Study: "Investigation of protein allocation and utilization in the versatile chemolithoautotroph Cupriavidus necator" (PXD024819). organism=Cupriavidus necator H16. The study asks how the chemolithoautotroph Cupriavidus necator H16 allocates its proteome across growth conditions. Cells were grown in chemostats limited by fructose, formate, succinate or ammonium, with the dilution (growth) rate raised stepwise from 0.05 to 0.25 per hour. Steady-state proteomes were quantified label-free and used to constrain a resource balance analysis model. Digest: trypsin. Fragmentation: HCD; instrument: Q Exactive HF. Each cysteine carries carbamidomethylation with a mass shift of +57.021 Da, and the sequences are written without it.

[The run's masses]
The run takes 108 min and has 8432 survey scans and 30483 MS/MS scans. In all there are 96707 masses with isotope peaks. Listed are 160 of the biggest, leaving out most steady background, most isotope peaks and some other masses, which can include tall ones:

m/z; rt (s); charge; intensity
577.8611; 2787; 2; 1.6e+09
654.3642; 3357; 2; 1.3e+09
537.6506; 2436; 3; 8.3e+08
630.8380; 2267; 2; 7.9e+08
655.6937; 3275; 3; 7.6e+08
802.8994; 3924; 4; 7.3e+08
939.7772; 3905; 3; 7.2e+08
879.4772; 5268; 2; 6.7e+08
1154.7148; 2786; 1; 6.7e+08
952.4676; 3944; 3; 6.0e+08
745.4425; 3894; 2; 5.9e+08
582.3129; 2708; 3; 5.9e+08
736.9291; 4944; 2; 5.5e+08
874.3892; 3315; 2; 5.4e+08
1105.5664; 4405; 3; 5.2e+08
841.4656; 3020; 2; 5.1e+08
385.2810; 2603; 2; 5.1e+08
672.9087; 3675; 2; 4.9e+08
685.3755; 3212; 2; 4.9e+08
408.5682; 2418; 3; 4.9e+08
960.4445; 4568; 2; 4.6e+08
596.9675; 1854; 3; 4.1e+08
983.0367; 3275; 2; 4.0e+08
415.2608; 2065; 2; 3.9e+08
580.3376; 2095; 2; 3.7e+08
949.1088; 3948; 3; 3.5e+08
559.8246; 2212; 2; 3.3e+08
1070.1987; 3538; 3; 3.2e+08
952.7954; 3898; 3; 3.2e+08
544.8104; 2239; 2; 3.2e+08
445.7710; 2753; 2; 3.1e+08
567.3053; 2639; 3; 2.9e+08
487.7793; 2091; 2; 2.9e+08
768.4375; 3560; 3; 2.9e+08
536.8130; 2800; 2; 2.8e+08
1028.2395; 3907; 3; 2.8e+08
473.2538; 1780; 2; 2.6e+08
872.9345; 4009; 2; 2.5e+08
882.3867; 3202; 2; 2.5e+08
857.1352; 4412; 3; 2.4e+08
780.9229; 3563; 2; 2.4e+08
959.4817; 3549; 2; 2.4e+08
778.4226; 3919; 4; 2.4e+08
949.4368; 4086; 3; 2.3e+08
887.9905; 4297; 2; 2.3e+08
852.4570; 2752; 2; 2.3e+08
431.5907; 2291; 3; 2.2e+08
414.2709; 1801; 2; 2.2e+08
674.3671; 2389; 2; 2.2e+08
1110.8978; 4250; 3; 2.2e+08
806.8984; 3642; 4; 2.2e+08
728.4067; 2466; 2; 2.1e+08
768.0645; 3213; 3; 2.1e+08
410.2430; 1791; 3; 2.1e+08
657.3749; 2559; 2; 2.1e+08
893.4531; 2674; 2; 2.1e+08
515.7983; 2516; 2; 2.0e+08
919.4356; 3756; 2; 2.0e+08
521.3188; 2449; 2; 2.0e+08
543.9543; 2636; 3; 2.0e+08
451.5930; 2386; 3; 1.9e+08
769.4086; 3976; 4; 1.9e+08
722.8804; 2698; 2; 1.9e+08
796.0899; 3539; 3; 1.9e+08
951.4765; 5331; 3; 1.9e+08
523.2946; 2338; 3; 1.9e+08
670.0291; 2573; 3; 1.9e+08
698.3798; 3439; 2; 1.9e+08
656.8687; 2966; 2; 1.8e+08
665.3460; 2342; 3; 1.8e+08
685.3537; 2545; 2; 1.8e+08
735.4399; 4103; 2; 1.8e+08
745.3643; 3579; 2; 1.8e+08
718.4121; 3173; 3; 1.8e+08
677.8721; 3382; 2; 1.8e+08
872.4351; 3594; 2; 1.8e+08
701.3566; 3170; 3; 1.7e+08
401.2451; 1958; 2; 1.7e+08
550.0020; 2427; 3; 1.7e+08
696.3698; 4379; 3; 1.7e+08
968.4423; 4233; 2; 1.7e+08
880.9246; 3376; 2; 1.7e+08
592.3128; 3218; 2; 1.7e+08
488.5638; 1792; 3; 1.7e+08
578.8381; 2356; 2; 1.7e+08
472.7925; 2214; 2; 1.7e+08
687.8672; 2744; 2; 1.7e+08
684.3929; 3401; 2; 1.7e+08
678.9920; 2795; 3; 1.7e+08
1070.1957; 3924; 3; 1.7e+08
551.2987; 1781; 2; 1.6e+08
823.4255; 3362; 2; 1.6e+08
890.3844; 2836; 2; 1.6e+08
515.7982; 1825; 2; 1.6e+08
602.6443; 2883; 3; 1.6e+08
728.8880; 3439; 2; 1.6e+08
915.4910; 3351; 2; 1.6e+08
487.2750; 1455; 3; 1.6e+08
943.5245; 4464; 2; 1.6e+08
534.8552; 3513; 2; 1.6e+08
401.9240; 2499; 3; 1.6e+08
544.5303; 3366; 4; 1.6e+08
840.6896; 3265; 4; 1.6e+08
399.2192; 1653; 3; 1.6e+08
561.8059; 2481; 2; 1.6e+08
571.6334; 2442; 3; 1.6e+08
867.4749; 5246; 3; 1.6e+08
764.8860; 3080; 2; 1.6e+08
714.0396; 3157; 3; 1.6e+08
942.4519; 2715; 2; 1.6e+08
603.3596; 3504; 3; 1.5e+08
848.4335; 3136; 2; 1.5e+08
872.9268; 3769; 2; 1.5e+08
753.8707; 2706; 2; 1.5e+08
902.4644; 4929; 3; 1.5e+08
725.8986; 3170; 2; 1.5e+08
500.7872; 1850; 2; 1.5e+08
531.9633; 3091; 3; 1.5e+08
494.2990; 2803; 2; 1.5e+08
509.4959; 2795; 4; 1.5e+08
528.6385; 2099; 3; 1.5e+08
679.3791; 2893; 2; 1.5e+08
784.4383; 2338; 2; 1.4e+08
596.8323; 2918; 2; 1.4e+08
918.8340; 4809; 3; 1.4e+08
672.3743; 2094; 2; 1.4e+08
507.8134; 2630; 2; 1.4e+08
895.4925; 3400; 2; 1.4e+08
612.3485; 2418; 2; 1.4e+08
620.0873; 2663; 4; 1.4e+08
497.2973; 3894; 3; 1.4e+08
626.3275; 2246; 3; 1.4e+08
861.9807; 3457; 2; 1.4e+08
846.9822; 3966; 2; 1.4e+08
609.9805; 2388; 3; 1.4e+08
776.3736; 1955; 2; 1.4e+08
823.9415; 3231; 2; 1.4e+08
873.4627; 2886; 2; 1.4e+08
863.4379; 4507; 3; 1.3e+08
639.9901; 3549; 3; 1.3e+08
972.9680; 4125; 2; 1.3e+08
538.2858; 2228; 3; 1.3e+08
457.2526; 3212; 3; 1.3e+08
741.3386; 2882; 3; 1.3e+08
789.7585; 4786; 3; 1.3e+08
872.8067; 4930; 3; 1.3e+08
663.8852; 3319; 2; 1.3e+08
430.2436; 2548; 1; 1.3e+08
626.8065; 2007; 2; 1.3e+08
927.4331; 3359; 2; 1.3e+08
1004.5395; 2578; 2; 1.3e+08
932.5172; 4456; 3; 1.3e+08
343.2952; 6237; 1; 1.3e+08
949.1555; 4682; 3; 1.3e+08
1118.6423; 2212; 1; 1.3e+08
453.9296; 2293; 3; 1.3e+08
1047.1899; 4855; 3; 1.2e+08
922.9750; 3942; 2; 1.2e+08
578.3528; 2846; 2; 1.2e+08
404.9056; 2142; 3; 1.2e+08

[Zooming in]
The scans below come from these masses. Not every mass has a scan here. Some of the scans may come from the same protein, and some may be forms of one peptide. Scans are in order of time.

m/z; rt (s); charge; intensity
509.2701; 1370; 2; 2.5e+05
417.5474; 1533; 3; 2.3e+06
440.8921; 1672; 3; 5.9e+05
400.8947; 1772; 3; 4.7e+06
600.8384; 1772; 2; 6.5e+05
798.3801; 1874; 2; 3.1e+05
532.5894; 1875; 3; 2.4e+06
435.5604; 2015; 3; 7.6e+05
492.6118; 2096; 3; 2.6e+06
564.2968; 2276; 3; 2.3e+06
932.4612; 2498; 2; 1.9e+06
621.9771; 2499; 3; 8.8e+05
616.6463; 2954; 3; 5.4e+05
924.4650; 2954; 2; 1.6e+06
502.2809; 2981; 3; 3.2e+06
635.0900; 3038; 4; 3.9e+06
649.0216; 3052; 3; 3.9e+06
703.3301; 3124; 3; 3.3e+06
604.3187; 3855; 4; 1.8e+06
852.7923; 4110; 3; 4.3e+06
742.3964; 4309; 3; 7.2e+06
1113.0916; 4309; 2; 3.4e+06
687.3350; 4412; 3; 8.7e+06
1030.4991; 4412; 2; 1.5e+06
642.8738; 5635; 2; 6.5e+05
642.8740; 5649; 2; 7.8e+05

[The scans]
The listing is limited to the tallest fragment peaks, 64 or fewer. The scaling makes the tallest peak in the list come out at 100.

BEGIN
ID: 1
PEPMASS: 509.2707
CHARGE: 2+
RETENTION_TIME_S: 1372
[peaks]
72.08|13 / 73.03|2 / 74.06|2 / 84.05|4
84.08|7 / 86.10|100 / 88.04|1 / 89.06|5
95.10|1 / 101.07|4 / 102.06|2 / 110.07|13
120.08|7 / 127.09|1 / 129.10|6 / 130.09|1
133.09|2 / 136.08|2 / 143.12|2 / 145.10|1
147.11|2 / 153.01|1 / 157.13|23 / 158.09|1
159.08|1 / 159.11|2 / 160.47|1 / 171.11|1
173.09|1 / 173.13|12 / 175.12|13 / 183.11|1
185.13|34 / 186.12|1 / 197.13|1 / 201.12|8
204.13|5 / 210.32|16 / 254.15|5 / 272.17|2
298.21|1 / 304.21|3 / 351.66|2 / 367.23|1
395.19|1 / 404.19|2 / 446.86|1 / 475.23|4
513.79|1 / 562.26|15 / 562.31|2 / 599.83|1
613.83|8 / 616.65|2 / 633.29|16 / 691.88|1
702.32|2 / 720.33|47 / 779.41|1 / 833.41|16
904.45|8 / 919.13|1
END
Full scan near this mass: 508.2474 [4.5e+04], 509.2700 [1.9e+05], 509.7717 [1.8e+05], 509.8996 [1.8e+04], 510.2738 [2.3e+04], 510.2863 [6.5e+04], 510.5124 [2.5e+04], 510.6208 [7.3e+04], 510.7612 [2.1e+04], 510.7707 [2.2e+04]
Fragment ions: 86.10 = Imm-L/I, 88.04 = Imm-D, 157.13 = a(2), 158.09 = y(1)-NH3, 159.08 = internal-SA, 173.13 = internal-IS-CO, 175.12 = y(1), 183.11 = internal-IS-H2O, 185.13 = b(2), 201.12 = internal-IS, 298.21 = b(3), 351.66 = y(7)-H2O²⁺, 367.23 = b(4)-H2O, 404.19 = y(3), 475.23 = y(4), 562.26 = y(5), 633.29 = y(6), 702.32 = y(7)-H2O, 720.33 = y(7), 833.41 = y(8), 904.45 = y(9)
Assignment: IAISASANDR
Probability: 99%
Not ruled out: -
Protein: Nitrite/sulfite reductase (cysI1, Q0K7E6)

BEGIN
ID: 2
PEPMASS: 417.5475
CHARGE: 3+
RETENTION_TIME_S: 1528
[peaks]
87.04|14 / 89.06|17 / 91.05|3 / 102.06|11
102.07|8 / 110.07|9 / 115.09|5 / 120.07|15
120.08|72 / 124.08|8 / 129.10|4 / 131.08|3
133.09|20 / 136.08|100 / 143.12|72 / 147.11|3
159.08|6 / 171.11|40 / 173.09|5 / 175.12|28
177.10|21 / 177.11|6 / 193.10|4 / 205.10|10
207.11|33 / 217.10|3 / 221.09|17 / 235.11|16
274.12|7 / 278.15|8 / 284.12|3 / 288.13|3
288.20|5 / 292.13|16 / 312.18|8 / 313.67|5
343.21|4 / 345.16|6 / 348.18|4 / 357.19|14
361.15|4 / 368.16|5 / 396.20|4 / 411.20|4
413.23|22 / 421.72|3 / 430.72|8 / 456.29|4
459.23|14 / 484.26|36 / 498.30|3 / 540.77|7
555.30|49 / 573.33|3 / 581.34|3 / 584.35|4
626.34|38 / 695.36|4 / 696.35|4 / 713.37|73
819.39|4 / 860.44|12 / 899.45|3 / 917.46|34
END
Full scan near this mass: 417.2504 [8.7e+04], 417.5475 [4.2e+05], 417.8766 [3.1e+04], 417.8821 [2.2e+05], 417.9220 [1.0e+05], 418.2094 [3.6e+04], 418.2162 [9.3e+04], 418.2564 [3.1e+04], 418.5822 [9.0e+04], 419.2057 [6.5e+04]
Fragment ions: 110.07 = Imm-H, 120.08 = Imm-F, 131.08 = internal-SA-CO, 136.08 = Imm-Y, 143.12 = a(2), 159.08 = internal-SA, 171.11 = b(2), 173.09 = internal-AT, 175.12 = y(1), 177.10 = internal-GF-CO, 193.10 = internal-YG-CO, 205.10 = internal-GF, 207.11 = internal-AY-CO, 221.09 = internal-YG, 235.11 = internal-AY, 278.15 = y(5)²⁺, 292.13 = internal-AYG, 312.18 = y(2), 313.67 = y(6)²⁺, 348.18 = y(7)-H2O²⁺, 357.19 = y(7)²⁺, 368.16 = internal-YGF, 396.20 = y(3)-NH3, 413.23 = y(3), 421.72 = y(8)-H2O²⁺, 430.72 = y(8)²⁺, 459.23 = y(9)²⁺, 484.26 = y(4), 540.77 = y(10)²⁺, 555.30 = y(5), 626.34 = y(6), 695.36 = y(7)-H2O, 713.37 = y(7), 860.44 = y(8), 899.45 = y(9)-H2O, 917.46 = y(9)
Assignment: VAYGFSAAATHR
Probability: 99%
Not ruled out: -
Protein: Class I SAM-dependent methyltransferase (H16_A2803, Q0K7Y9)

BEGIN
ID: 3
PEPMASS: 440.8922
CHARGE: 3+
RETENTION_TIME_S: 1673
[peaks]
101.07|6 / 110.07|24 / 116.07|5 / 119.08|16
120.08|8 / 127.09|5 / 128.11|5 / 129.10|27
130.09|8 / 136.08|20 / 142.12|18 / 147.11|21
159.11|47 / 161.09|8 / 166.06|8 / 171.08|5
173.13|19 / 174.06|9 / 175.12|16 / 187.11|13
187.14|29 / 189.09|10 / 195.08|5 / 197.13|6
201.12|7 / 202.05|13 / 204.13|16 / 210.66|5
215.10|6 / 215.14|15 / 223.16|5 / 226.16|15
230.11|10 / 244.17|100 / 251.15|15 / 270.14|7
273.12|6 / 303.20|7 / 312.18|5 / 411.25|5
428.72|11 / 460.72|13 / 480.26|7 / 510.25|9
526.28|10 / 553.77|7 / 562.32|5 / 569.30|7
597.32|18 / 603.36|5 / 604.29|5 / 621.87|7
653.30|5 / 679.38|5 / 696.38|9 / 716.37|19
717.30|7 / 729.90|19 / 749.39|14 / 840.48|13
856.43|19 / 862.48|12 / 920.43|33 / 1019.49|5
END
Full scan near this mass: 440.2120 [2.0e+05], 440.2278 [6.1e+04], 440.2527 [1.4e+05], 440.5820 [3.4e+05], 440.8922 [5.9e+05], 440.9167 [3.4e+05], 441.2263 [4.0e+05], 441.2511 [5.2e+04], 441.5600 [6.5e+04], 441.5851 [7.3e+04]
Fragment ions: 110.07 = Imm-H, 120.08 = Imm-F, 129.10 = y(1)-H2O, 130.09 = y(1)-NH3, 147.11 = y(1), 187.11 = y(2)-NH3, 187.14 = a(2), 197.13 = b(2)-H2O, 204.13 = y(2), 215.14 = b(2), 303.20 = y(3), 428.72 = y(8)-CH4SO²⁺, 460.72 = y(8)²⁺, 510.25 = y(9)²⁺, 553.77 = y(10)²⁺, 569.30 = y(5), 604.29 = y(11)²⁺, 716.37 = y(6), 856.43 = y(8)-CH4SO, 920.43 = y(8), 1019.49 = y(9)
Assignment: ITSVGM(ox)FEHVGK
Probability: 99%
Not ruled out: -
Protein: Class I SAM-dependent methyltransferase (H16_A2803, Q0K7Y9)
Likely interfering peptide: TQIHPTALVDPK/3 at m/z 440.58, with 230.11 = b(2), 244.17 = y(2), 480.26 = b(4), 749.39 = b(7), 840.48 = y(8), 862.48 = b(8)

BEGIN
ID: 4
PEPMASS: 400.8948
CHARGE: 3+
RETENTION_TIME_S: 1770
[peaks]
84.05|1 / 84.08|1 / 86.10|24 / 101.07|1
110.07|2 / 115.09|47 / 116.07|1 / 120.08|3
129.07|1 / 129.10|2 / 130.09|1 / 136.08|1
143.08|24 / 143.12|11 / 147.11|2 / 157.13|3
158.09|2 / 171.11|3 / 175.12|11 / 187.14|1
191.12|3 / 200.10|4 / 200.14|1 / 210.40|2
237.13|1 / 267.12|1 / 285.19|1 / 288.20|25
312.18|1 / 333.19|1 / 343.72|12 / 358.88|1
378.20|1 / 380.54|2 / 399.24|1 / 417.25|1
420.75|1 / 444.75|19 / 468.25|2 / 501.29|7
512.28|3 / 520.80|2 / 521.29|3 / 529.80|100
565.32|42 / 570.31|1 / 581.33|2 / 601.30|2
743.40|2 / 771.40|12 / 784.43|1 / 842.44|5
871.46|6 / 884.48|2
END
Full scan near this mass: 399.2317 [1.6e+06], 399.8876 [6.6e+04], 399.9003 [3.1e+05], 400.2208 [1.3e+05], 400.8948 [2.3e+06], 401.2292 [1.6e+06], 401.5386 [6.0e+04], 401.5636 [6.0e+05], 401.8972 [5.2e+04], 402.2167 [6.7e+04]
Fragment ions: 84.05 = Imm-E-H2O, 86.10 = Imm-L/I, 101.07 = internal-AG-CO, 115.09 = a(2), 129.07 = internal-AG, 143.08 = b(2), 143.12 = internal-GL-CO, 158.09 = y(1)-NH3, 171.11 = internal-GL, 175.12 = y(1), 200.10 = b(3), 288.20 = y(2), 343.72 = y(5)²⁺, 399.24 = y(3)-H2O, 417.25 = y(3), 444.75 = y(7)²⁺, 501.29 = y(8)²⁺, 520.80 = y(9)-H2O²⁺, 521.29 = y(9)-NH3²⁺, 529.80 = y(9)²⁺, 565.32 = y(10)²⁺, 784.43 = b(8), 871.46 = y(7)-NH3
Assignment: AAGLSDRIEIR
Probability: 99%
Not ruled out: -
Protein: Class I SAM-dependent methyltransferase (H16_A2803, Q0K7Y9)

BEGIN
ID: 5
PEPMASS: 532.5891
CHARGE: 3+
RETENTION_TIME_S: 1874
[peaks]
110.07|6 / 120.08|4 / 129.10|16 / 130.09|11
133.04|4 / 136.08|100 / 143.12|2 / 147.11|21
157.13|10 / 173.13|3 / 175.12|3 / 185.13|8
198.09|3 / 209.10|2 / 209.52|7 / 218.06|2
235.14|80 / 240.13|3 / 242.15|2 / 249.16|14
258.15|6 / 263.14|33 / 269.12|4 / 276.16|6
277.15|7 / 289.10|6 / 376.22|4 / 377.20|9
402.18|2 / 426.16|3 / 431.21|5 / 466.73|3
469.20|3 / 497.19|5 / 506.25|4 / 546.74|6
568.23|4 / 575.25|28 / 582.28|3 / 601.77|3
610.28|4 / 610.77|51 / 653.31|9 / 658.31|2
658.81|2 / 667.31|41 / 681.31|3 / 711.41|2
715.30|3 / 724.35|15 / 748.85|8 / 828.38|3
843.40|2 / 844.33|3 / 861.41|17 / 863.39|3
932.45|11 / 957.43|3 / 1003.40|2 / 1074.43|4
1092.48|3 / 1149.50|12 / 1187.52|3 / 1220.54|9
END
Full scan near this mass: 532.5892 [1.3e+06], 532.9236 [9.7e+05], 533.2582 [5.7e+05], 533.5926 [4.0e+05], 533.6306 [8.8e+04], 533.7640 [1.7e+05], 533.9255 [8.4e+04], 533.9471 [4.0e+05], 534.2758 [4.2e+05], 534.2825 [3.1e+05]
Fragment ions: 110.07 = Imm-H, 120.08 = Imm-F, 129.10 = y(1)-H2O, 130.09 = y(1)-NH3, 133.04 = Imm-C(cam), 136.08 = Imm-Y, 147.11 = y(1), 157.13 = internal-LA-CO, 185.13 = internal-LA, 209.10 = internal-AH, 218.06 = internal-GC, 235.14 = a(2), 242.15 = internal-LAG, 249.16 = internal-YL-CO, 258.15 = y(2)-H2O, 263.14 = b(2), 276.16 = y(2), 277.15 = internal-YL, 289.10 = internal-AGC, 376.22 = b(3), 377.20 = y(3), 402.18 = internal-LAGC, 426.16 = internal-GCAH, 431.21 = y(7)²⁺, 466.73 = y(8)²⁺, 506.25 = y(4), 546.74 = y(9)²⁺, 575.25 = y(10)²⁺, 601.77 = y(11)-H2O²⁺, 610.28 = b(11)²⁺, 610.77 = y(11)²⁺, 653.31 = y(5), 658.31 = y(12)-H2O²⁺, 658.81 = y(12)-NH3²⁺, 667.31 = y(12)²⁺, 724.35 = y(6), 748.85 = y(13)²⁺, 843.40 = y(7)-H2O, 861.41 = y(7), 932.45 = y(8), 1092.48 = y(9), 1149.50 = y(10), 1220.54 = y(11)
Assignment: VYLAGCAHAFETEK
Probability: 99%
Not ruled out: -
Protein: Class I SAM-dependent methyltransferase (H16_A2803, Q0K7Y9)

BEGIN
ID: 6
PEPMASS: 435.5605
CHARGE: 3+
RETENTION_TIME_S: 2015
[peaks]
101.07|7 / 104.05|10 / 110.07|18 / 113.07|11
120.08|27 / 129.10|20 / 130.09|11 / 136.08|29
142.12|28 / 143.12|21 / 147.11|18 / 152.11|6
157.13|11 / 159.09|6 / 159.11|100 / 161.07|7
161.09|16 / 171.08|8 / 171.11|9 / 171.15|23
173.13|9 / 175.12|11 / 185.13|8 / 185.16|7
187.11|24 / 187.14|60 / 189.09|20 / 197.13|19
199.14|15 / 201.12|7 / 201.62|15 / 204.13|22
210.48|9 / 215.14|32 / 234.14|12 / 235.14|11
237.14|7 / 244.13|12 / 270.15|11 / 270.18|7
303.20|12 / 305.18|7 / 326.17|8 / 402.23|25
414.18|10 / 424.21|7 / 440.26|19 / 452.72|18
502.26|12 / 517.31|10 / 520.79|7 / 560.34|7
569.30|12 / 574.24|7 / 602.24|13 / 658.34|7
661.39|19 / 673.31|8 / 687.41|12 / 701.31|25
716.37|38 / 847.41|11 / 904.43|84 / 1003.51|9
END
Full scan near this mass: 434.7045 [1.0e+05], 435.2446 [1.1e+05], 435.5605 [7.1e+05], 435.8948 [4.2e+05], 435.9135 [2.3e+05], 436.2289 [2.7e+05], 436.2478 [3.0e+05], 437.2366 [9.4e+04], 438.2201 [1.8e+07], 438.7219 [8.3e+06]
Relative to scan 3, the neutral mass is about 16.00 Da lighter. Recurring here: scan 3's b(2), y(1), y(2), y(3), y(5) and y(6). Moved by the same mass, divided by the ion's charge: scan 3's y(8) to 904.43, y(8)²⁺ to 452.72, y(9) to 1003.51, y(9)²⁺ to 502.26.
Fragment ions: 104.05 = Imm-M, 110.07 = Imm-H, 120.08 = Imm-F, 129.10 = y(1)-H2O, 130.09 = y(1)-NH3, 147.11 = y(1), 152.11 = y(3)²⁺, 161.09 = internal-TS-CO, 171.08 = internal-TS-H2O, 187.11 = y(2)-NH3, 187.14 = a(2), 189.09 = internal-TS, 197.13 = b(2)-H2O, 204.13 = y(2), 215.14 = b(2), 237.14 = internal-HV, 244.13 = internal-SVG, 303.20 = y(3), 414.18 = internal-FEH, 424.21 = y(7)²⁺, 440.26 = y(4), 452.72 = y(8)²⁺, 502.26 = y(9)²⁺, 569.30 = y(5), 716.37 = y(6), 847.41 = y(7), 904.43 = y(8), 1003.51 = y(9)
Assignment: ITSVGMFEHVGK
Probability: 99%
Not ruled out: -
Protein: Class I SAM-dependent methyltransferase (H16_A2803, Q0K7Y9)

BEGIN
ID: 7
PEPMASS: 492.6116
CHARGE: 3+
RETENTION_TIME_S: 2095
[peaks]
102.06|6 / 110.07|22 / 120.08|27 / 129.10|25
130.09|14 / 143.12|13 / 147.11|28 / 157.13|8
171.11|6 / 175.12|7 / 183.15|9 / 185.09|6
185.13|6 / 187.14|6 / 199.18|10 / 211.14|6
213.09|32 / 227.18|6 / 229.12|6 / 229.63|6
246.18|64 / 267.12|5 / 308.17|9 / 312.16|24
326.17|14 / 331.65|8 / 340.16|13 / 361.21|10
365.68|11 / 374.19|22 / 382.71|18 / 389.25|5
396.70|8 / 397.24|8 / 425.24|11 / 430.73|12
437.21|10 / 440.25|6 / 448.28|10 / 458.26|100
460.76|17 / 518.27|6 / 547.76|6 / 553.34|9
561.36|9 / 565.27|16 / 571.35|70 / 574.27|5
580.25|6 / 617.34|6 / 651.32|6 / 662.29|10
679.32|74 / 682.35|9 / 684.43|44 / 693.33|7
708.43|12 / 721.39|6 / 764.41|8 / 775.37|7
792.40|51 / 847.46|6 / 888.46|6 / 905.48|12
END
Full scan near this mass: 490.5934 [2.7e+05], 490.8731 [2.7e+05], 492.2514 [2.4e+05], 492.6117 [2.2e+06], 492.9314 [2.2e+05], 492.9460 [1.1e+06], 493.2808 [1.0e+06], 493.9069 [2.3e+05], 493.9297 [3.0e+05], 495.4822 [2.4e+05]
Fragment ions: 102.06 = Imm-E, 110.07 = Imm-H, 129.10 = y(1)-H2O, 130.09 = y(1)-NH3, 143.12 = a(2), 147.11 = y(1), 171.11 = b(2), 183.15 = internal-LP-CO, 185.09 = internal-PD-CO, 199.18 = internal-LI-CO, 211.14 = internal-LP, 213.09 = internal-PD, 227.18 = internal-LI, 229.63 = y(4)²⁺, 246.18 = y(2), 308.17 = b(3), 312.16 = internal-PDV, 326.17 = internal-LPD, 331.65 = b(6)-NH3²⁺, 340.16 = b(6)²⁺, 361.21 = y(3), 396.70 = b(7)²⁺, 425.24 = internal-LPDV, 437.21 = b(4), 440.25 = y(4)-H2O, 458.26 = y(4), 553.34 = y(5)-H2O, 565.27 = b(5), 571.35 = y(5), 651.32 = a(6), 662.29 = b(6)-NH3, 679.32 = b(6), 684.43 = y(6), 764.41 = a(7), 775.37 = b(7)-NH3, 792.40 = b(7), 888.46 = b(8)-NH3, 905.48 = b(8)
Assignment: VAHEQNLILPDVK
Probability: 99%
Not ruled out: -
Protein: Nitrite/sulfite reductase (cysI1, Q0K7E6)

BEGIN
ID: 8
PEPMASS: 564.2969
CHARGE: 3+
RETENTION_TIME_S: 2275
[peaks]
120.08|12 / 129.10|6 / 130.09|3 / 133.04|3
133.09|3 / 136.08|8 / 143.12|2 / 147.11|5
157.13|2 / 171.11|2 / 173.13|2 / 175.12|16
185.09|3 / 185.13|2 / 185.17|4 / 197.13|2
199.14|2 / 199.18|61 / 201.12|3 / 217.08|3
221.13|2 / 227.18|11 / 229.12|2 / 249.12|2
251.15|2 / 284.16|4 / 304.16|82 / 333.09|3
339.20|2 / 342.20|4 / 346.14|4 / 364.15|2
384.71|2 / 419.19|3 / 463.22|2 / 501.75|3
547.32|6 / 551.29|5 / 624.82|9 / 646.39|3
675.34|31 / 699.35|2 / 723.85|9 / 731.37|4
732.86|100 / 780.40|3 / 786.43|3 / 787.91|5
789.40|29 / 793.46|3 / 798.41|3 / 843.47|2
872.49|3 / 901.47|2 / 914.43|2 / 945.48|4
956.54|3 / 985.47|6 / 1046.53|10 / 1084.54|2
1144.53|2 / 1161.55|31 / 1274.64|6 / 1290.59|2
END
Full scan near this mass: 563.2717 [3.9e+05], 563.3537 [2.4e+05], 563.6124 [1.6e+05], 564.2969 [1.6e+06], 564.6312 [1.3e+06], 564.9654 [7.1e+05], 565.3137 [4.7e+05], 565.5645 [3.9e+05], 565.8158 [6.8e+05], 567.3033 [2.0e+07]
Fragment ions: 120.08 = Imm-F, 143.12 = internal-VA-CO, 171.11 = internal-VA, 175.12 = y(1), 199.18 = a(2), 201.12 = internal-ID-CO, 217.08 = internal-DT, 221.13 = internal-TF-CO, 227.18 = b(2), 229.12 = internal-ID, 249.12 = internal-TF, 304.16 = y(2), 342.20 = b(3), 346.14 = internal-DTF-H2O, 364.15 = internal-DTF, 419.19 = y(3), 463.22 = internal-DTFV, 501.75 = y(8)²⁺, 551.29 = y(9)²⁺, 624.82 = y(10)²⁺, 675.34 = y(11)²⁺, 723.85 = y(12)-H2O²⁺, 732.86 = y(12)²⁺, 780.40 = y(13)-H2O²⁺, 789.40 = y(13)²⁺, 914.43 = y(7)-NH3, 985.47 = y(8)-NH3, 1084.54 = y(9)-NH3
Assignment: IIDTFVANRIEDER
Probability: 99%
Not ruled out: -
Protein: Nitrite/sulfite reductase (cysI1, Q0K7E6)
Likely interfering peptide: DGCFVGTLTR/2 at m/z 563.27, with 333.09 = b(3), 547.32 = y(5), 646.39 = y(6), 793.46 = y(7)

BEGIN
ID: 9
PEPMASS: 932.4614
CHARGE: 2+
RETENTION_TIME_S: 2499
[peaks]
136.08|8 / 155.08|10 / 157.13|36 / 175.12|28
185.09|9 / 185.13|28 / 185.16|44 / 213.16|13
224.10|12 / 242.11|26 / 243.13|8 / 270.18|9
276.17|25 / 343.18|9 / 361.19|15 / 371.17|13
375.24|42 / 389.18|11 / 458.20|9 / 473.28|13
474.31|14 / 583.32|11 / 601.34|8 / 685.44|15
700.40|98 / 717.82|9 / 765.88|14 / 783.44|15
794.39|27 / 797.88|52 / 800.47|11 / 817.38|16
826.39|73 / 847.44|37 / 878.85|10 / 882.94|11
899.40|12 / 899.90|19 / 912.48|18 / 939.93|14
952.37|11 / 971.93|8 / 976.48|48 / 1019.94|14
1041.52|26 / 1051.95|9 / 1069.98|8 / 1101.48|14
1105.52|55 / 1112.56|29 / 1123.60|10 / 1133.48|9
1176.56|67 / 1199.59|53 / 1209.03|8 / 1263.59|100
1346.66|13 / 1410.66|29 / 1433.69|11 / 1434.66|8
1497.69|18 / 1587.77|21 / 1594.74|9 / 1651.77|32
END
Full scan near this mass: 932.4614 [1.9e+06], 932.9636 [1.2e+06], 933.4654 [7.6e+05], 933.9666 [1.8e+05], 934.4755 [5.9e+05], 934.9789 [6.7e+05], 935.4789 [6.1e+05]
Fragment ions: 155.08 = internal-GP, 175.12 = y(1), 185.09 = internal-PS, 185.16 = a(2), 213.16 = b(2), 224.10 = internal-GPS-H2O, 242.11 = internal-GPS, 270.18 = b(3), 276.17 = y(2), 375.24 = y(3), 389.18 = internal-GPSF, 474.31 = y(4), 583.32 = b(6)-H2O, 601.34 = b(6), 700.40 = y(6), 765.88 = y(14)-CH4SO²⁺, 783.44 = y(7)-CH4SO, 794.39 = y(15)-CH4SO²⁺, 797.88 = y(14)²⁺, 817.38 = y(15)-H2O²⁺, 826.39 = y(15)²⁺, 847.44 = y(7), 912.48 = y(8)-CH4SO, 976.48 = y(8), 1041.52 = y(9)-CH4SO, 1105.52 = y(9), 1112.56 = y(10)-CH4SO, 1176.56 = y(10), 1199.59 = y(11)-CH4SO, 1263.59 = y(11), 1346.66 = y(12)-CH4SO, 1410.66 = y(12), 1433.69 = y(13)-CH4SO, 1497.69 = y(13), 1587.77 = y(15)-CH4SO, 1594.74 = y(14), 1651.77 = y(15)
Assignment: VIGPSFSAEEM(ox)PEVVTR
Probability: 99%
Not ruled out: -
Protein: Nitrite/sulfite reductase (cysI1, Q0K7E6)

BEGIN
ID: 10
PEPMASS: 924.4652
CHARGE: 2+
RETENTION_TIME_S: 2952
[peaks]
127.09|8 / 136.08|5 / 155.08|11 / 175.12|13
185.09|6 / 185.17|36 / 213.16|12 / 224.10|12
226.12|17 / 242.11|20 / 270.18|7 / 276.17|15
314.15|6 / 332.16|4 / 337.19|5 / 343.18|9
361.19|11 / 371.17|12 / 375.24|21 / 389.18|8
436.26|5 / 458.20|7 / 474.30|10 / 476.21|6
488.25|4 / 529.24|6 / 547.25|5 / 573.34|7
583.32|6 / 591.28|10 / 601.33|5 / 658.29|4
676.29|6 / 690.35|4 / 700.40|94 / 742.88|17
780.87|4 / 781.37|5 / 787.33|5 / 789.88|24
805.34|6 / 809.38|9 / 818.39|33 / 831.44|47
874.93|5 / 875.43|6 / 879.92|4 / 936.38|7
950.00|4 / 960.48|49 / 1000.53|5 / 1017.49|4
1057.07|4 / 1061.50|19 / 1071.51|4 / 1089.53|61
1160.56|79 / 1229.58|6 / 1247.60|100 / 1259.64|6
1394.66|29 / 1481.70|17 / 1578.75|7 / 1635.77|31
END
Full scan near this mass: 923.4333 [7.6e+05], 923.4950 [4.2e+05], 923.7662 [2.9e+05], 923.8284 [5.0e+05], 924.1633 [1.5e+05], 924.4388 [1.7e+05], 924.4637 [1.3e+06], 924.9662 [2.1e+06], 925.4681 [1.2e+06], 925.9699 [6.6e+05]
Relative to scan 9, the neutral mass is about 15.99 Da lighter. The peaks in common include scan 9's b(2), b(3), b(6), y(1), y(2), y(3), y(4) and y(6). Moved by the same mass: scan 9's y(7) to 831.44, y(8) to 960.48, y(9) to 1089.53, y(10) to 1160.56, y(11) to 1247.60.
Fragment ions: 127.09 = internal-GP-CO, 155.08 = internal-GP, 175.12 = y(1), 185.09 = internal-PS, 185.17 = a(2), 213.16 = b(2), 224.10 = internal-GPS-H2O, 242.11 = internal-GPS, 270.18 = b(3), 276.17 = y(2), 314.15 = internal-PSF-H2O, 332.16 = internal-PSF, 375.24 = y(3), 389.18 = internal-GPSF, 436.26 = b(5)-H2O, 474.30 = y(4), 573.34 = a(6), 583.32 = b(6)-H2O, 601.33 = b(6), 700.40 = y(6), 780.87 = y(14)-H2O²⁺, 781.37 = y(14)-H2O²⁺ 13C, 789.88 = y(14)²⁺, 809.38 = y(15)-H2O²⁺, 818.39 = y(15)²⁺, 831.44 = y(7), 874.93 = y(16)²⁺, 875.43 = y(16)²⁺ 13C, 960.48 = y(8), 1017.49 = b(10), 1071.51 = y(9)-H2O, 1089.53 = y(9), 1160.56 = y(10), 1229.58 = y(11)-H2O, 1247.60 = y(11), 1394.66 = y(12), 1481.70 = y(13), 1578.75 = y(14), 1635.77 = y(15)
Assignment: VIGPSFSAEEMPEVVTR
Probability: 99%
Not ruled out: -
Protein: Nitrite/sulfite reductase (cysI1, Q0K7E6)

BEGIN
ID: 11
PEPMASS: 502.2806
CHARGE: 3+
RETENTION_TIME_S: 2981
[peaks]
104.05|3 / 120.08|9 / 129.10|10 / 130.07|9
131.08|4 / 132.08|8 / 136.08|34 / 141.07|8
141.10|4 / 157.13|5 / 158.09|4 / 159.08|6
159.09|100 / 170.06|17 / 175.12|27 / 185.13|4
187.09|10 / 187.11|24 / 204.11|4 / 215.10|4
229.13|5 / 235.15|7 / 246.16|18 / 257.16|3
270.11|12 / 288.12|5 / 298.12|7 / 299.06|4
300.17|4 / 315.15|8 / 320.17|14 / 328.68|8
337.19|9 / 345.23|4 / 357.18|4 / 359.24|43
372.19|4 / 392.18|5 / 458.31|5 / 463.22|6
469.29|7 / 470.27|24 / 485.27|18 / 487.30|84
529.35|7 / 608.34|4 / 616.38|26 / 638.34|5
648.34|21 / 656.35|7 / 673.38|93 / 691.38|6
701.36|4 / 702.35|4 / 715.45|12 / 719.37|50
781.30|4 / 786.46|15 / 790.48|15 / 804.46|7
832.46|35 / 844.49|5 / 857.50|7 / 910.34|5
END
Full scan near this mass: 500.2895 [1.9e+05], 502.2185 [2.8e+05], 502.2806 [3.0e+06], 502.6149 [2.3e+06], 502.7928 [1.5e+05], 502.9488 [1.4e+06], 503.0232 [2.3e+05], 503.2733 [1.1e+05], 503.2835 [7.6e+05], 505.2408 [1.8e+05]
Fragment ions: 120.08 = b(2)-H2O²⁺, 136.08 = Imm-Y, 157.13 = internal-AL-CO, 158.09 = y(1)-NH3, 159.09 = Imm-W, 175.12 = y(1), 185.13 = internal-AL, 229.13 = y(2)-NH3, 246.16 = y(2), 257.16 = b(2), 300.17 = internal-LW, 315.15 = internal-WQ, 328.68 = y(5)-NH3²⁺, 337.19 = y(5)²⁺, 357.18 = internal-QDL, 359.24 = y(3), 372.19 = b(3), 392.18 = internal-DLY, 463.22 = internal-DLYA, 469.29 = y(4)-H2O, 470.27 = y(4)-NH3, 485.27 = b(4), 487.30 = y(4), 648.34 = b(5), 656.35 = y(5)-NH3, 673.38 = y(5), 691.38 = a(6), 701.36 = b(6)-H2O, 702.35 = b(6)-NH3, 719.37 = b(6), 786.46 = y(6), 804.46 = a(7), 832.46 = b(7), 857.50 = y(7)
Assignment: KQDLYALWQLAR
Probability: 99%
Not ruled out: -
Protein: Nitrite/sulfite reductase (cysI1, Q0K7E6)

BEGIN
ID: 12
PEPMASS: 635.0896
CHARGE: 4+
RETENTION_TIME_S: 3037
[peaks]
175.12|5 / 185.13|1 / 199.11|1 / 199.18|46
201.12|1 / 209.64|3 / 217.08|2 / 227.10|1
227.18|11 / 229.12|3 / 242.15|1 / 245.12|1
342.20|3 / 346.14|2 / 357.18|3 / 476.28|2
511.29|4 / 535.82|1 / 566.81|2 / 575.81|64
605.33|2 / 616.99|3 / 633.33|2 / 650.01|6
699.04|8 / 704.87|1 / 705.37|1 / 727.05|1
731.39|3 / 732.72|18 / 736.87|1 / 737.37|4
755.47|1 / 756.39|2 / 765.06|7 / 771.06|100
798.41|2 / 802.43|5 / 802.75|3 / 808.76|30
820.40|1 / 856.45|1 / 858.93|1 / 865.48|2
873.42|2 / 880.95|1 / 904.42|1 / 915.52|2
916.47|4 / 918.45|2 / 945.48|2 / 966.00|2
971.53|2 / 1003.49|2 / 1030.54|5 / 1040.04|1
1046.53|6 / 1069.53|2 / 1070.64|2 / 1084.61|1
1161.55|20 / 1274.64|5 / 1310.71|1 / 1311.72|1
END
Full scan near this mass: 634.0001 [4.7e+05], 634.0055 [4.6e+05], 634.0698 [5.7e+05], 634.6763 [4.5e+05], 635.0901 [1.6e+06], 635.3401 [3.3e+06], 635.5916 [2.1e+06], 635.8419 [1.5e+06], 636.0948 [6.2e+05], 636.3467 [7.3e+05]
Compared with scan 8, this peptide measures about 846.46 Da heavier. Recurring here: scan 8's b(2), b(3) and y(1).
Fragment ions: 175.12 = y(1), 199.18 = a(2), 201.12 = internal-LS, 217.08 = internal-DT, 227.18 = b(2), 229.12 = internal-ID, 245.12 = y(2)-NH3, 342.20 = b(3), 476.28 = y(4), 511.29 = y(8)²⁺, 566.81 = y(9)-H2O²⁺, 575.81 = y(9)²⁺, 605.33 = y(5), 616.99 = y(15)³⁺, 633.33 = y(10)²⁺, 650.01 = y(16)³⁺, 699.04 = y(17)³⁺, 732.72 = y(18)³⁺, 771.06 = y(19)³⁺, 808.76 = y(20)³⁺, 856.45 = b(8)-H2O, 865.48 = y(7), 880.95 = y(14)-NH3²⁺, 916.47 = y(15)-NH3²⁺, 966.00 = y(16)-NH3²⁺
Assignment: IIDTFVANRIEDERFIETLSR
Probability: 99%
Not ruled out: -
Protein: Nitrite/sulfite reductase (cysI1, Q0K7E6)

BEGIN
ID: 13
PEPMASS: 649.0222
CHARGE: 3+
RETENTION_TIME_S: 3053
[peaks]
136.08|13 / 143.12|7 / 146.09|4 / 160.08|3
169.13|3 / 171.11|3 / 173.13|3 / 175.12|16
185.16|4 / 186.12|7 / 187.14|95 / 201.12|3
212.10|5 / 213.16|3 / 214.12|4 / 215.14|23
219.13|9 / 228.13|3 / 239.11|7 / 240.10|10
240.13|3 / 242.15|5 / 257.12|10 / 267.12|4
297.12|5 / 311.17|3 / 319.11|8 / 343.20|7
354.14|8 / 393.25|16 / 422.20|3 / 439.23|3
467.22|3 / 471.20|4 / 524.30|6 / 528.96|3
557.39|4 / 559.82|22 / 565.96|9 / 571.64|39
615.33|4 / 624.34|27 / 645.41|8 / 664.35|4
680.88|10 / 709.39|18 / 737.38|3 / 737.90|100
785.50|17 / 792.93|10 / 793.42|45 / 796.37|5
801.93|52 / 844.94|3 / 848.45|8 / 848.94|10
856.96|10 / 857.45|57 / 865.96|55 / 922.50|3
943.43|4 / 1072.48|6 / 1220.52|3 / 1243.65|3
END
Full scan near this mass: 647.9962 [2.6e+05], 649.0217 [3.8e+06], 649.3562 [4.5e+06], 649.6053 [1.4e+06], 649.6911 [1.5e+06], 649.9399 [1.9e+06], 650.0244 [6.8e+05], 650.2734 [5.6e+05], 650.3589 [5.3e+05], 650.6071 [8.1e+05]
Fragment ions: 143.12 = internal-GL-CO, 171.11 = internal-GL, 175.12 = y(1), 187.14 = a(2), 215.14 = b(2), 228.13 = internal-GGL, 242.15 = internal-LQ, 257.12 = internal-QQ, 343.20 = b(3), 393.25 = y(6)²⁺, 524.30 = y(8)²⁺, 557.39 = y(4), 559.82 = y(9)²⁺, 615.33 = y(10)-H2O²⁺, 624.34 = y(10)²⁺, 680.88 = y(11)²⁺, 709.39 = y(12)²⁺, 737.90 = y(13)²⁺, 785.50 = y(6), 792.93 = y(14)-H2O²⁺, 793.42 = y(14)-NH3²⁺, 801.93 = y(14)²⁺, 856.96 = y(15)-H2O²⁺, 857.45 = y(15)-NH3²⁺, 865.96 = y(15)²⁺, 922.50 = y(16)²⁺
Assignment: TLQQGGLEAFDVELLRR
Probability: 99%
Not ruled out: -
Protein: Class I SAM-dependent methyltransferase (H16_A2803, Q0K7Y9)

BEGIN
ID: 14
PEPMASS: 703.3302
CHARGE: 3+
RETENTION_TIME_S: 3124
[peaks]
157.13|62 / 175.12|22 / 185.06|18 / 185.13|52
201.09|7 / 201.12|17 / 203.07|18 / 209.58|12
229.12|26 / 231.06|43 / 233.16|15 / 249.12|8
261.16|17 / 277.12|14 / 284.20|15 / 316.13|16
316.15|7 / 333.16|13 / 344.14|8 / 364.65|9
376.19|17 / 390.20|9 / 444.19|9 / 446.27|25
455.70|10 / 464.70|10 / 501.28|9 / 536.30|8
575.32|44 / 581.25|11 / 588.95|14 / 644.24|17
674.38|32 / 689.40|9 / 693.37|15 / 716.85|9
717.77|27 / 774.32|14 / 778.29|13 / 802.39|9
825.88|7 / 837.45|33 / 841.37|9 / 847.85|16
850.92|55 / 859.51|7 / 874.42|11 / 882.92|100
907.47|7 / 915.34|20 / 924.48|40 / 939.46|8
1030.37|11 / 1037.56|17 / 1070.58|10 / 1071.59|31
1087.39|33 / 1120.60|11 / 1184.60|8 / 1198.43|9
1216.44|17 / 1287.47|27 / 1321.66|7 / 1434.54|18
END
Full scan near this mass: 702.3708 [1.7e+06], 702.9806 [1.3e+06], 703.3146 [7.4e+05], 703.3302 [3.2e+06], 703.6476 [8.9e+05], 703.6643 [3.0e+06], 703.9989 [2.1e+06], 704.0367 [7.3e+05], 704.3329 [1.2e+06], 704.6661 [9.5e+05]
Fragment ions: 175.12 = y(1), 203.07 = a(2), 231.06 = b(2), 316.15 = a(3), 344.14 = b(3), 444.19 = internal-PW(diox)Q, 446.27 = y(4), 575.32 = y(5), 581.25 = internal-PW(diox)QH, 588.95 = y(14)³⁺, 674.38 = y(6), 716.85 = y(12)-NH3²⁺, 825.88 = y(13)-NH3²⁺, 837.45 = y(7), 841.37 = internal-PW(diox)QHM(ox)L, 850.92 = y(14)-CH4SO²⁺, 874.42 = y(14)-NH3²⁺, 882.92 = y(14)²⁺, 907.47 = y(15)-CH4SO²⁺, 924.48 = y(8), 939.46 = y(15)²⁺, 1037.56 = y(9), 1120.60 = y(10)-CH4SO, 1184.60 = y(10), 1321.66 = y(11)
Assignment: DDLPW(diox)QHM(ox)LSYVESAIR
Probability: 85%
Not ruled out: -
Protein: Nitrite/sulfite reductase (cysI1, Q0K7E6)

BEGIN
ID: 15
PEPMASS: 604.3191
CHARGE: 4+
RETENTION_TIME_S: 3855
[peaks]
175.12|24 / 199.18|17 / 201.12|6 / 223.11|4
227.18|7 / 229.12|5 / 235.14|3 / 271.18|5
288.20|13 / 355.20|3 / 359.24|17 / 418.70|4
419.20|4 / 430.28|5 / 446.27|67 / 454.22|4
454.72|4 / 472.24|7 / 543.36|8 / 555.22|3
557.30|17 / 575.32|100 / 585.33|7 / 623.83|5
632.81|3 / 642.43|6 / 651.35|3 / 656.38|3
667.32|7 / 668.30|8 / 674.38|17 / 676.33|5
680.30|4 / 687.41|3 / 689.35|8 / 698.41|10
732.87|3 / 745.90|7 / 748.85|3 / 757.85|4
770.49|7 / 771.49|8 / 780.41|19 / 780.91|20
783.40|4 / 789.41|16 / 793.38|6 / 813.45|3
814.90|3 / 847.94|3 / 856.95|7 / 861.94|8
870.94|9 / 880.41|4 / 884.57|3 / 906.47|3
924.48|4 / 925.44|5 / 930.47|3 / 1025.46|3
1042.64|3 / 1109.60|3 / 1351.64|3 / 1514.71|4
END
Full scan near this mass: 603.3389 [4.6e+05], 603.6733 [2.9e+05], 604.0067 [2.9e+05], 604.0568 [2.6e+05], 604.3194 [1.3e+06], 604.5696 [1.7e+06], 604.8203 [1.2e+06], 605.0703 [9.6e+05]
Against scan 14, this peptide measures about 306.28 Da heavier. Shared peaks include scan 14's y(1), y(4), y(5), y(6) and y(8).
Fragment ions: 175.12 = y(1), 199.18 = a(2), 201.12 = internal-LS, 227.18 = b(2), 229.12 = internal-DL, 271.18 = y(2)-NH3, 288.20 = y(2), 359.24 = y(3), 446.27 = y(4), 472.24 = internal-IKDD, 557.30 = y(5)-H2O, 575.32 = y(5), 585.33 = b(5), 623.83 = b(10)²⁺, 656.38 = y(6)-H2O, 674.38 = y(6), 680.30 = internal-PWQHM, 689.35 = b(11)²⁺, 698.41 = b(6), 745.90 = b(12)²⁺, 780.41 = b(13)-H2O²⁺, 780.91 = b(13)-H2O²⁺ 13C, 789.41 = b(13)²⁺, 793.38 = internal-PWQHML, 861.94 = b(14)-H2O²⁺, 870.94 = b(14)²⁺, 906.47 = y(8)-H2O, 924.48 = y(8), 1109.60 = b(9)
Assignment: IIKDDLPWQHMLSYVESAIR
Probability: 99%
Not ruled out: -
Protein: Nitrite/sulfite reductase (cysI1, Q0K7E6)

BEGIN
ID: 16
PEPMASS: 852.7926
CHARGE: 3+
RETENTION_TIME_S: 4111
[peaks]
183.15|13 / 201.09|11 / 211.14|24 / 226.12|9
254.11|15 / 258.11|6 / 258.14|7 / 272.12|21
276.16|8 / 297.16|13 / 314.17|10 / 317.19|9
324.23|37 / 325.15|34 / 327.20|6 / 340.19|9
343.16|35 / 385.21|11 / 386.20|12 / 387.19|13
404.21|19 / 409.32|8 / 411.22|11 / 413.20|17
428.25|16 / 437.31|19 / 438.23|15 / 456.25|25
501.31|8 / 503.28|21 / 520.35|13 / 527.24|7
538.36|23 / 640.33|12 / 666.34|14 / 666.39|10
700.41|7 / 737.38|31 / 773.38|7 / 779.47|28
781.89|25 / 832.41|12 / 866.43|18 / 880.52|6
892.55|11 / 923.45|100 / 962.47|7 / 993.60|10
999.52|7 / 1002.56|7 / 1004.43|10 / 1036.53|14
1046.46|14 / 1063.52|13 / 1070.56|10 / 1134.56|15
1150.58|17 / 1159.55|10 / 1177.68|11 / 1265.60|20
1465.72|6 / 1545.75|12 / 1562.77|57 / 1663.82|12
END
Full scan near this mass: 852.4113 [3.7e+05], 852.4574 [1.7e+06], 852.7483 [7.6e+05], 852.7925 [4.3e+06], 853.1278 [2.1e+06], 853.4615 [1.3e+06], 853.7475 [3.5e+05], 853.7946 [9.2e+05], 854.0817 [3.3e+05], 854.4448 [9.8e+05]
Fragment ions: 183.15 = internal-LP-CO, 201.09 = b(2), 211.14 = internal-LP, 254.11 = b(3)-H2O, 258.11 = internal-QE, 258.14 = y(2)-H2O, 272.12 = b(3), 276.16 = y(2), 324.23 = internal-LPL, 325.15 = b(4)-H2O, 327.20 = internal-AAAL, 343.16 = b(4), 386.20 = y(3)-H2O, 387.19 = y(3)-NH3, 404.21 = y(3), 413.20 = internal-PSLD, 428.25 = a(5), 437.31 = internal-LPLL, 438.23 = b(5)-H2O, 456.25 = b(5), 503.28 = y(4), 527.24 = internal-PSLDN, 538.36 = internal-PLLLT, 640.33 = internal-PSLDNL, 666.34 = y(5), 666.39 = b(7), 737.38 = y(6), 773.38 = y(14)-NH3²⁺, 779.47 = b(8), 781.89 = y(14)²⁺, 832.41 = y(15)²⁺, 866.43 = y(7), 892.55 = b(9), 923.45 = y(8), 993.60 = b(10), 1036.53 = y(9), 1150.58 = y(10), 1177.68 = b(12), 1265.60 = y(11), 1465.72 = y(13), 1545.75 = y(14)-NH3, 1562.77 = y(14), 1663.82 = y(15)
Assignment: EAAALPLLLTPSLDNLGEAYVQEK via the M+1 peak
Probability: 99%
Not ruled out: -
Protein: Class I SAM-dependent methyltransferase (H16_A2803, Q0K7Y9)

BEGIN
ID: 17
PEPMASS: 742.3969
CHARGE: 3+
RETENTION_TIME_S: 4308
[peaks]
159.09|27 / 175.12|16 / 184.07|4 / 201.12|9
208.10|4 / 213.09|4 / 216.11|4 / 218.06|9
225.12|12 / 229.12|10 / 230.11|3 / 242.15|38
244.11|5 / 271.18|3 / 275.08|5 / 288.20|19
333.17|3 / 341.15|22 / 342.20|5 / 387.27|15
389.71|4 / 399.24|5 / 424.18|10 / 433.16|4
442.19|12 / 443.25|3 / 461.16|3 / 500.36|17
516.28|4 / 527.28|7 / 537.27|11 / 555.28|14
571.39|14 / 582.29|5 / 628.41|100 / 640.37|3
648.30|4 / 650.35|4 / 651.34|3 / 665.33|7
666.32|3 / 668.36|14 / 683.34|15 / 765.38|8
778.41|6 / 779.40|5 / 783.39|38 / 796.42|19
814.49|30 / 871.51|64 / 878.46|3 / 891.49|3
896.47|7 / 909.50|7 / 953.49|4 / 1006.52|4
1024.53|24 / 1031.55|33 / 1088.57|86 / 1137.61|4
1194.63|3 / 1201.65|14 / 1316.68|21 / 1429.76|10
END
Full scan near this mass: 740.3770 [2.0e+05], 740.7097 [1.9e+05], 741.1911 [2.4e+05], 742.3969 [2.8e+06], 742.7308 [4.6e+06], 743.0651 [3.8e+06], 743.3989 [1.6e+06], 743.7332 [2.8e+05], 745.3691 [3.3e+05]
Fragment ions: 159.09 = Imm-W, 175.12 = y(1), 201.12 = internal-LD-CO, 213.09 = internal-PD, 216.11 = internal-GW-CO, 218.06 = internal-GC, 225.12 = b(2)-NH3, 229.12 = internal-LD, 230.11 = internal-QT, 242.15 = b(2), 244.11 = internal-GW, 271.18 = y(2)-NH3, 275.08 = internal-GCG, 288.20 = y(2), 341.15 = internal-QPD, 342.20 = internal-LLD, 387.27 = y(3), 399.24 = y(7)-NH3²⁺, 442.19 = internal-PDQT, 443.25 = internal-TLLD, 461.16 = internal-GCGW, 500.36 = y(4), 516.28 = y(9)²⁺, 555.28 = internal-PDQTL, 571.39 = y(5), 582.29 = b(5), 628.41 = y(6), 665.33 = b(6)-H2O, 668.36 = internal-PDQTLL, 683.34 = b(6), 778.41 = b(7)-H2O, 779.40 = b(7)-NH3, 796.42 = b(7), 814.49 = y(7), 871.51 = y(8), 891.49 = b(8)-H2O, 909.50 = b(8), 1006.52 = b(9)-H2O, 1024.53 = b(9), 1031.55 = y(9), 1088.57 = y(10), 1137.61 = b(10), 1194.63 = b(11), 1201.65 = y(11), 1316.68 = y(12), 1429.76 = y(13)
Assignment: LQPDQTLLDIGCGWGALVLR
Probability: 99%
Not ruled out: -
Protein: Class I SAM-dependent methyltransferase (H16_A2803, Q0K7Y9)

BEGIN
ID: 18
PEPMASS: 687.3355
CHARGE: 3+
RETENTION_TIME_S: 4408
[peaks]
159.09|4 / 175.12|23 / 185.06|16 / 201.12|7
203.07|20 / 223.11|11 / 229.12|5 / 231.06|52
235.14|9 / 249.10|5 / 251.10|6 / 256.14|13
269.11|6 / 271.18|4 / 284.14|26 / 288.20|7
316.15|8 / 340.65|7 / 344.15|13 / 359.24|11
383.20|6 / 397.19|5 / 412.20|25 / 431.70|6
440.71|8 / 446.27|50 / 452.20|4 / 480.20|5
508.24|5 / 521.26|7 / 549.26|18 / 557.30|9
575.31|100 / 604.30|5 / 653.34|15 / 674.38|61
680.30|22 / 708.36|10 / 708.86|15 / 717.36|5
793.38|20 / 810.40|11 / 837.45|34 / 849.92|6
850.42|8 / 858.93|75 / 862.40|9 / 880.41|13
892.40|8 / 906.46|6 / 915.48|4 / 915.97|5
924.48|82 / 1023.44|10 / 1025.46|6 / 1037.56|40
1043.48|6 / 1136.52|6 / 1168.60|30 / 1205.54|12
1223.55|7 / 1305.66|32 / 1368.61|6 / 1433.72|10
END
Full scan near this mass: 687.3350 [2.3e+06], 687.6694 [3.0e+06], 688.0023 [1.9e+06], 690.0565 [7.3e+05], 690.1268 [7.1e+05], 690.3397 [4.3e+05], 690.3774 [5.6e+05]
Relative to scan 15, this peptide measures about 354.26 Da lighter. The peaks in common include that scan's y(1), y(2), y(3), y(4), y(5), y(6) and y(8). Shifted by that mass: scan 15's b(5) to 231.06 (b(2) here), b(6) to 344.15 (b(3) here).
Fragment ions: 159.09 = Imm-W, 175.12 = y(1), 201.12 = internal-LS, 203.07 = a(2), 223.11 = internal-SY-CO, 229.12 = internal-DL, 231.06 = b(2), 251.10 = internal-SY, 256.14 = internal-PW-CO, 269.11 = internal-HM, 271.18 = y(2)-NH3, 284.14 = internal-PW, 288.20 = y(2), 316.15 = a(3), 344.15 = b(3), 359.24 = y(3), 412.20 = internal-PWQ, 446.27 = y(4), 452.20 = internal-WQH, 549.26 = internal-PWQH, 557.30 = y(5)-H2O, 575.31 = y(5), 653.34 = y(11)²⁺, 674.38 = y(6), 680.30 = internal-PWQHM, 708.36 = y(12)-H2O²⁺, 708.86 = y(12)-NH3²⁺, 717.36 = y(12)²⁺, 793.38 = internal-PWQHML, 810.40 = y(13)²⁺, 837.45 = y(7), 849.92 = y(14)-H2O²⁺, 850.42 = y(14)-NH3²⁺, 858.93 = y(14)²⁺, 892.40 = b(7), 906.46 = y(8)-H2O, 915.48 = y(15)²⁺, 915.97 = y(15)²⁺ 13C, 924.48 = y(8), 1023.44 = b(8), 1037.56 = y(9), 1136.52 = b(9), 1168.60 = y(10), 1205.54 = b(10)-H2O, 1223.55 = b(10), 1305.66 = y(11), 1368.61 = b(11)-H2O, 1433.72 = y(12)
Assignment: DDLPWQHMLSYVESAIR
Probability: 99%
Not ruled out: -
Protein: Nitrite/sulfite reductase (cysI1, Q0K7E6)

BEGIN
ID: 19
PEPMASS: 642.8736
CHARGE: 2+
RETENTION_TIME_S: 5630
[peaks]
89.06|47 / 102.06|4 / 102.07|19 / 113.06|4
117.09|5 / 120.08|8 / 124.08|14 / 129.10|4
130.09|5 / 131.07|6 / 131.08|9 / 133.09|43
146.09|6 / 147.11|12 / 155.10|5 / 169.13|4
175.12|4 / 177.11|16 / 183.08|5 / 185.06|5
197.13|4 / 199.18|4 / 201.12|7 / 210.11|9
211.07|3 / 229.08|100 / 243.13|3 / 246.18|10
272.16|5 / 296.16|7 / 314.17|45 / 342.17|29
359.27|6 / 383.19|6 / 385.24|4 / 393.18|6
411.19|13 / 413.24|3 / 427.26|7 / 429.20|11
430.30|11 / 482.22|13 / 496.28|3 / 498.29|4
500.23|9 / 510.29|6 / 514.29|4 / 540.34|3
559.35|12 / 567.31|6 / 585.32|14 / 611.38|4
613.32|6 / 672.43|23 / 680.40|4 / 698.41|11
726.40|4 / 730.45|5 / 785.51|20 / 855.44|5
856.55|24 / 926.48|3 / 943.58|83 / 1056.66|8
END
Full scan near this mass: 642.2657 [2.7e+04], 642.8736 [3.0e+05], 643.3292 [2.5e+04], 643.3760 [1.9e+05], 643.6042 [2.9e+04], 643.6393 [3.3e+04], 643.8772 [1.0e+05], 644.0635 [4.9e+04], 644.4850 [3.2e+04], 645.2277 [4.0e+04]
Fragment ions: 102.06 = a(1), 175.12 = y(1), 243.13 = b(2), 296.16 = b(3)-H2O, 314.17 = b(3), 411.19 = b(4)-H2O, 429.20 = b(4), 585.32 = a(6), 613.32 = b(6), 672.43 = y(6), 856.55 = y(8)
Assignment: ELADLARAAAKR
Probability: 30%
Not ruled out: -
Protein: Site-specific DNA-methyltransferase (adenine-specific) (DDK22_17540, A0A367PJJ1), if the peptide is right

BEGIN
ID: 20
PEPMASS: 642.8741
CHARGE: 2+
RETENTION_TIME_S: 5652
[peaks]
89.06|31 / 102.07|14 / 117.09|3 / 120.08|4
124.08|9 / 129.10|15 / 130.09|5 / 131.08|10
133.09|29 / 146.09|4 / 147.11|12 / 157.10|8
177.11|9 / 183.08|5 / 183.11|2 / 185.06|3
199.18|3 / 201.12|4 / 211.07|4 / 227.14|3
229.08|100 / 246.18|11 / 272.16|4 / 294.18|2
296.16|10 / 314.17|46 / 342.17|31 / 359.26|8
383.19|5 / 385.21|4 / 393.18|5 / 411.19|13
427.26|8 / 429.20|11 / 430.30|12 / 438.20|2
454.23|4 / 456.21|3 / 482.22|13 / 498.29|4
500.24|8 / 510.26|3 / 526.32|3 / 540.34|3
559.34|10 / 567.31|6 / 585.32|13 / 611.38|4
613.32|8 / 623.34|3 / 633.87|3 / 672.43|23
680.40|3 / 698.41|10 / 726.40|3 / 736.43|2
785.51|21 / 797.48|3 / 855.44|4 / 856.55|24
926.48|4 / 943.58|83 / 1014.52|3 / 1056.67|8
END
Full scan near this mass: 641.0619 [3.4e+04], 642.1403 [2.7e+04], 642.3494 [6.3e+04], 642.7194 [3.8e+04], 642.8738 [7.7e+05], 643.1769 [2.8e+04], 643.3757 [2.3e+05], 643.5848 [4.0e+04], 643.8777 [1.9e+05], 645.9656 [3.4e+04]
Fragment ions: none made
Assignment: no confident match

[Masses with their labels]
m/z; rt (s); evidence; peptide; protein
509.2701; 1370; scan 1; IAISASANDR; cysI1
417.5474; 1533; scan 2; VAYGFSAAATHR; Class I SAM-dependent methyltransferase (Q0K7Y9)
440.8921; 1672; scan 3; ITSVGM(ox)FEHVGK; Class I SAM-dependent methyltransferase (Q0K7Y9)
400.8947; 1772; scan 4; AAGLSDRIEIR; Class I SAM-dependent methyltransferase (Q0K7Y9)
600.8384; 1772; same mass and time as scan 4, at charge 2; AAGLSDRIEIR; Class I SAM-dependent methyltransferase (Q0K7Y9)
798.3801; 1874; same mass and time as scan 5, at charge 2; VYLAGCAHAFETEK; Class I SAM-dependent methyltransferase (Q0K7Y9)
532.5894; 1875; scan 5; VYLAGCAHAFETEK; Class I SAM-dependent methyltransferase (Q0K7Y9)
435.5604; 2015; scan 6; ITSVGMFEHVGK; Class I SAM-dependent methyltransferase (Q0K7Y9)
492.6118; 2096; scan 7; VAHEQNLILPDVK; cysI1
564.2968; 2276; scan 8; IIDTFVANRIEDER; cysI1
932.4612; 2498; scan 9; VIGPSFSAEEM(ox)PEVVTR; cysI1
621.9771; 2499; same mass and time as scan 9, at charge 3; VIGPSFSAEEM(ox)PEVVTR; cysI1
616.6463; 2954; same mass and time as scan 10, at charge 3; VIGPSFSAEEMPEVVTR; cysI1
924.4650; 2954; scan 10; VIGPSFSAEEMPEVVTR; cysI1
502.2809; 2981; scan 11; KQDLYALWQLAR; cysI1
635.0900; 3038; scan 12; IIDTFVANRIEDERFIETLSR; cysI1
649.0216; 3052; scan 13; TLQQGGLEAFDVELLRR; Class I SAM-dependent methyltransferase (Q0K7Y9)
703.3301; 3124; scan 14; DDLPW(diox)QHM(ox)LSYVESAIR; cysI1
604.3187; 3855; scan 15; IIKDDLPWQHMLSYVESAIR; cysI1
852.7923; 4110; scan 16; EAAALPLLLTPSLDNLGEAYVQEK via the M+1 peak; Class I SAM-dependent methyltransferase (Q0K7Y9)
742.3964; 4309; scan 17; LQPDQTLLDIGCGWGALVLR; Class I SAM-dependent methyltransferase (Q0K7Y9)
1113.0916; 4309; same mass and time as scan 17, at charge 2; LQPDQTLLDIGCGWGALVLR; Class I SAM-dependent methyltransferase (Q0K7Y9)
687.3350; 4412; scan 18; DDLPWQHMLSYVESAIR; cysI1
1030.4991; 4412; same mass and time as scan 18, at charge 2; DDLPWQHMLSYVESAIR; cysI1
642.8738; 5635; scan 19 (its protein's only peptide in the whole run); ELADLARAAAKR (only a guess); Site-specific DNA-methyltransferase (adenine-specific) (A0A367PJJ1), if the peptide is right (rests on one peptide)
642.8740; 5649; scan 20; not assigned; -

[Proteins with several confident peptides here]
- Scans 1, 7, 8, 9, 10, 11, 12, 14, 15 and 18: 8 peptides of Nitrite/sulfite reductase (cysI1, Q0K7E6). These scans cover residues 168-177, 216-235, 374-398 and 501-538 of its 560 residues.
- Scans 2, 3, 4, 5, 6, 13, 16 and 17: 7 peptides of Class I SAM-dependent methyltransferase (H16_A2803, Q0K7Y9). These scans cover residues 52-75, 88-99, 172-191, 219-229, 243-254, 316-332 and 366-379 of its 413 residues.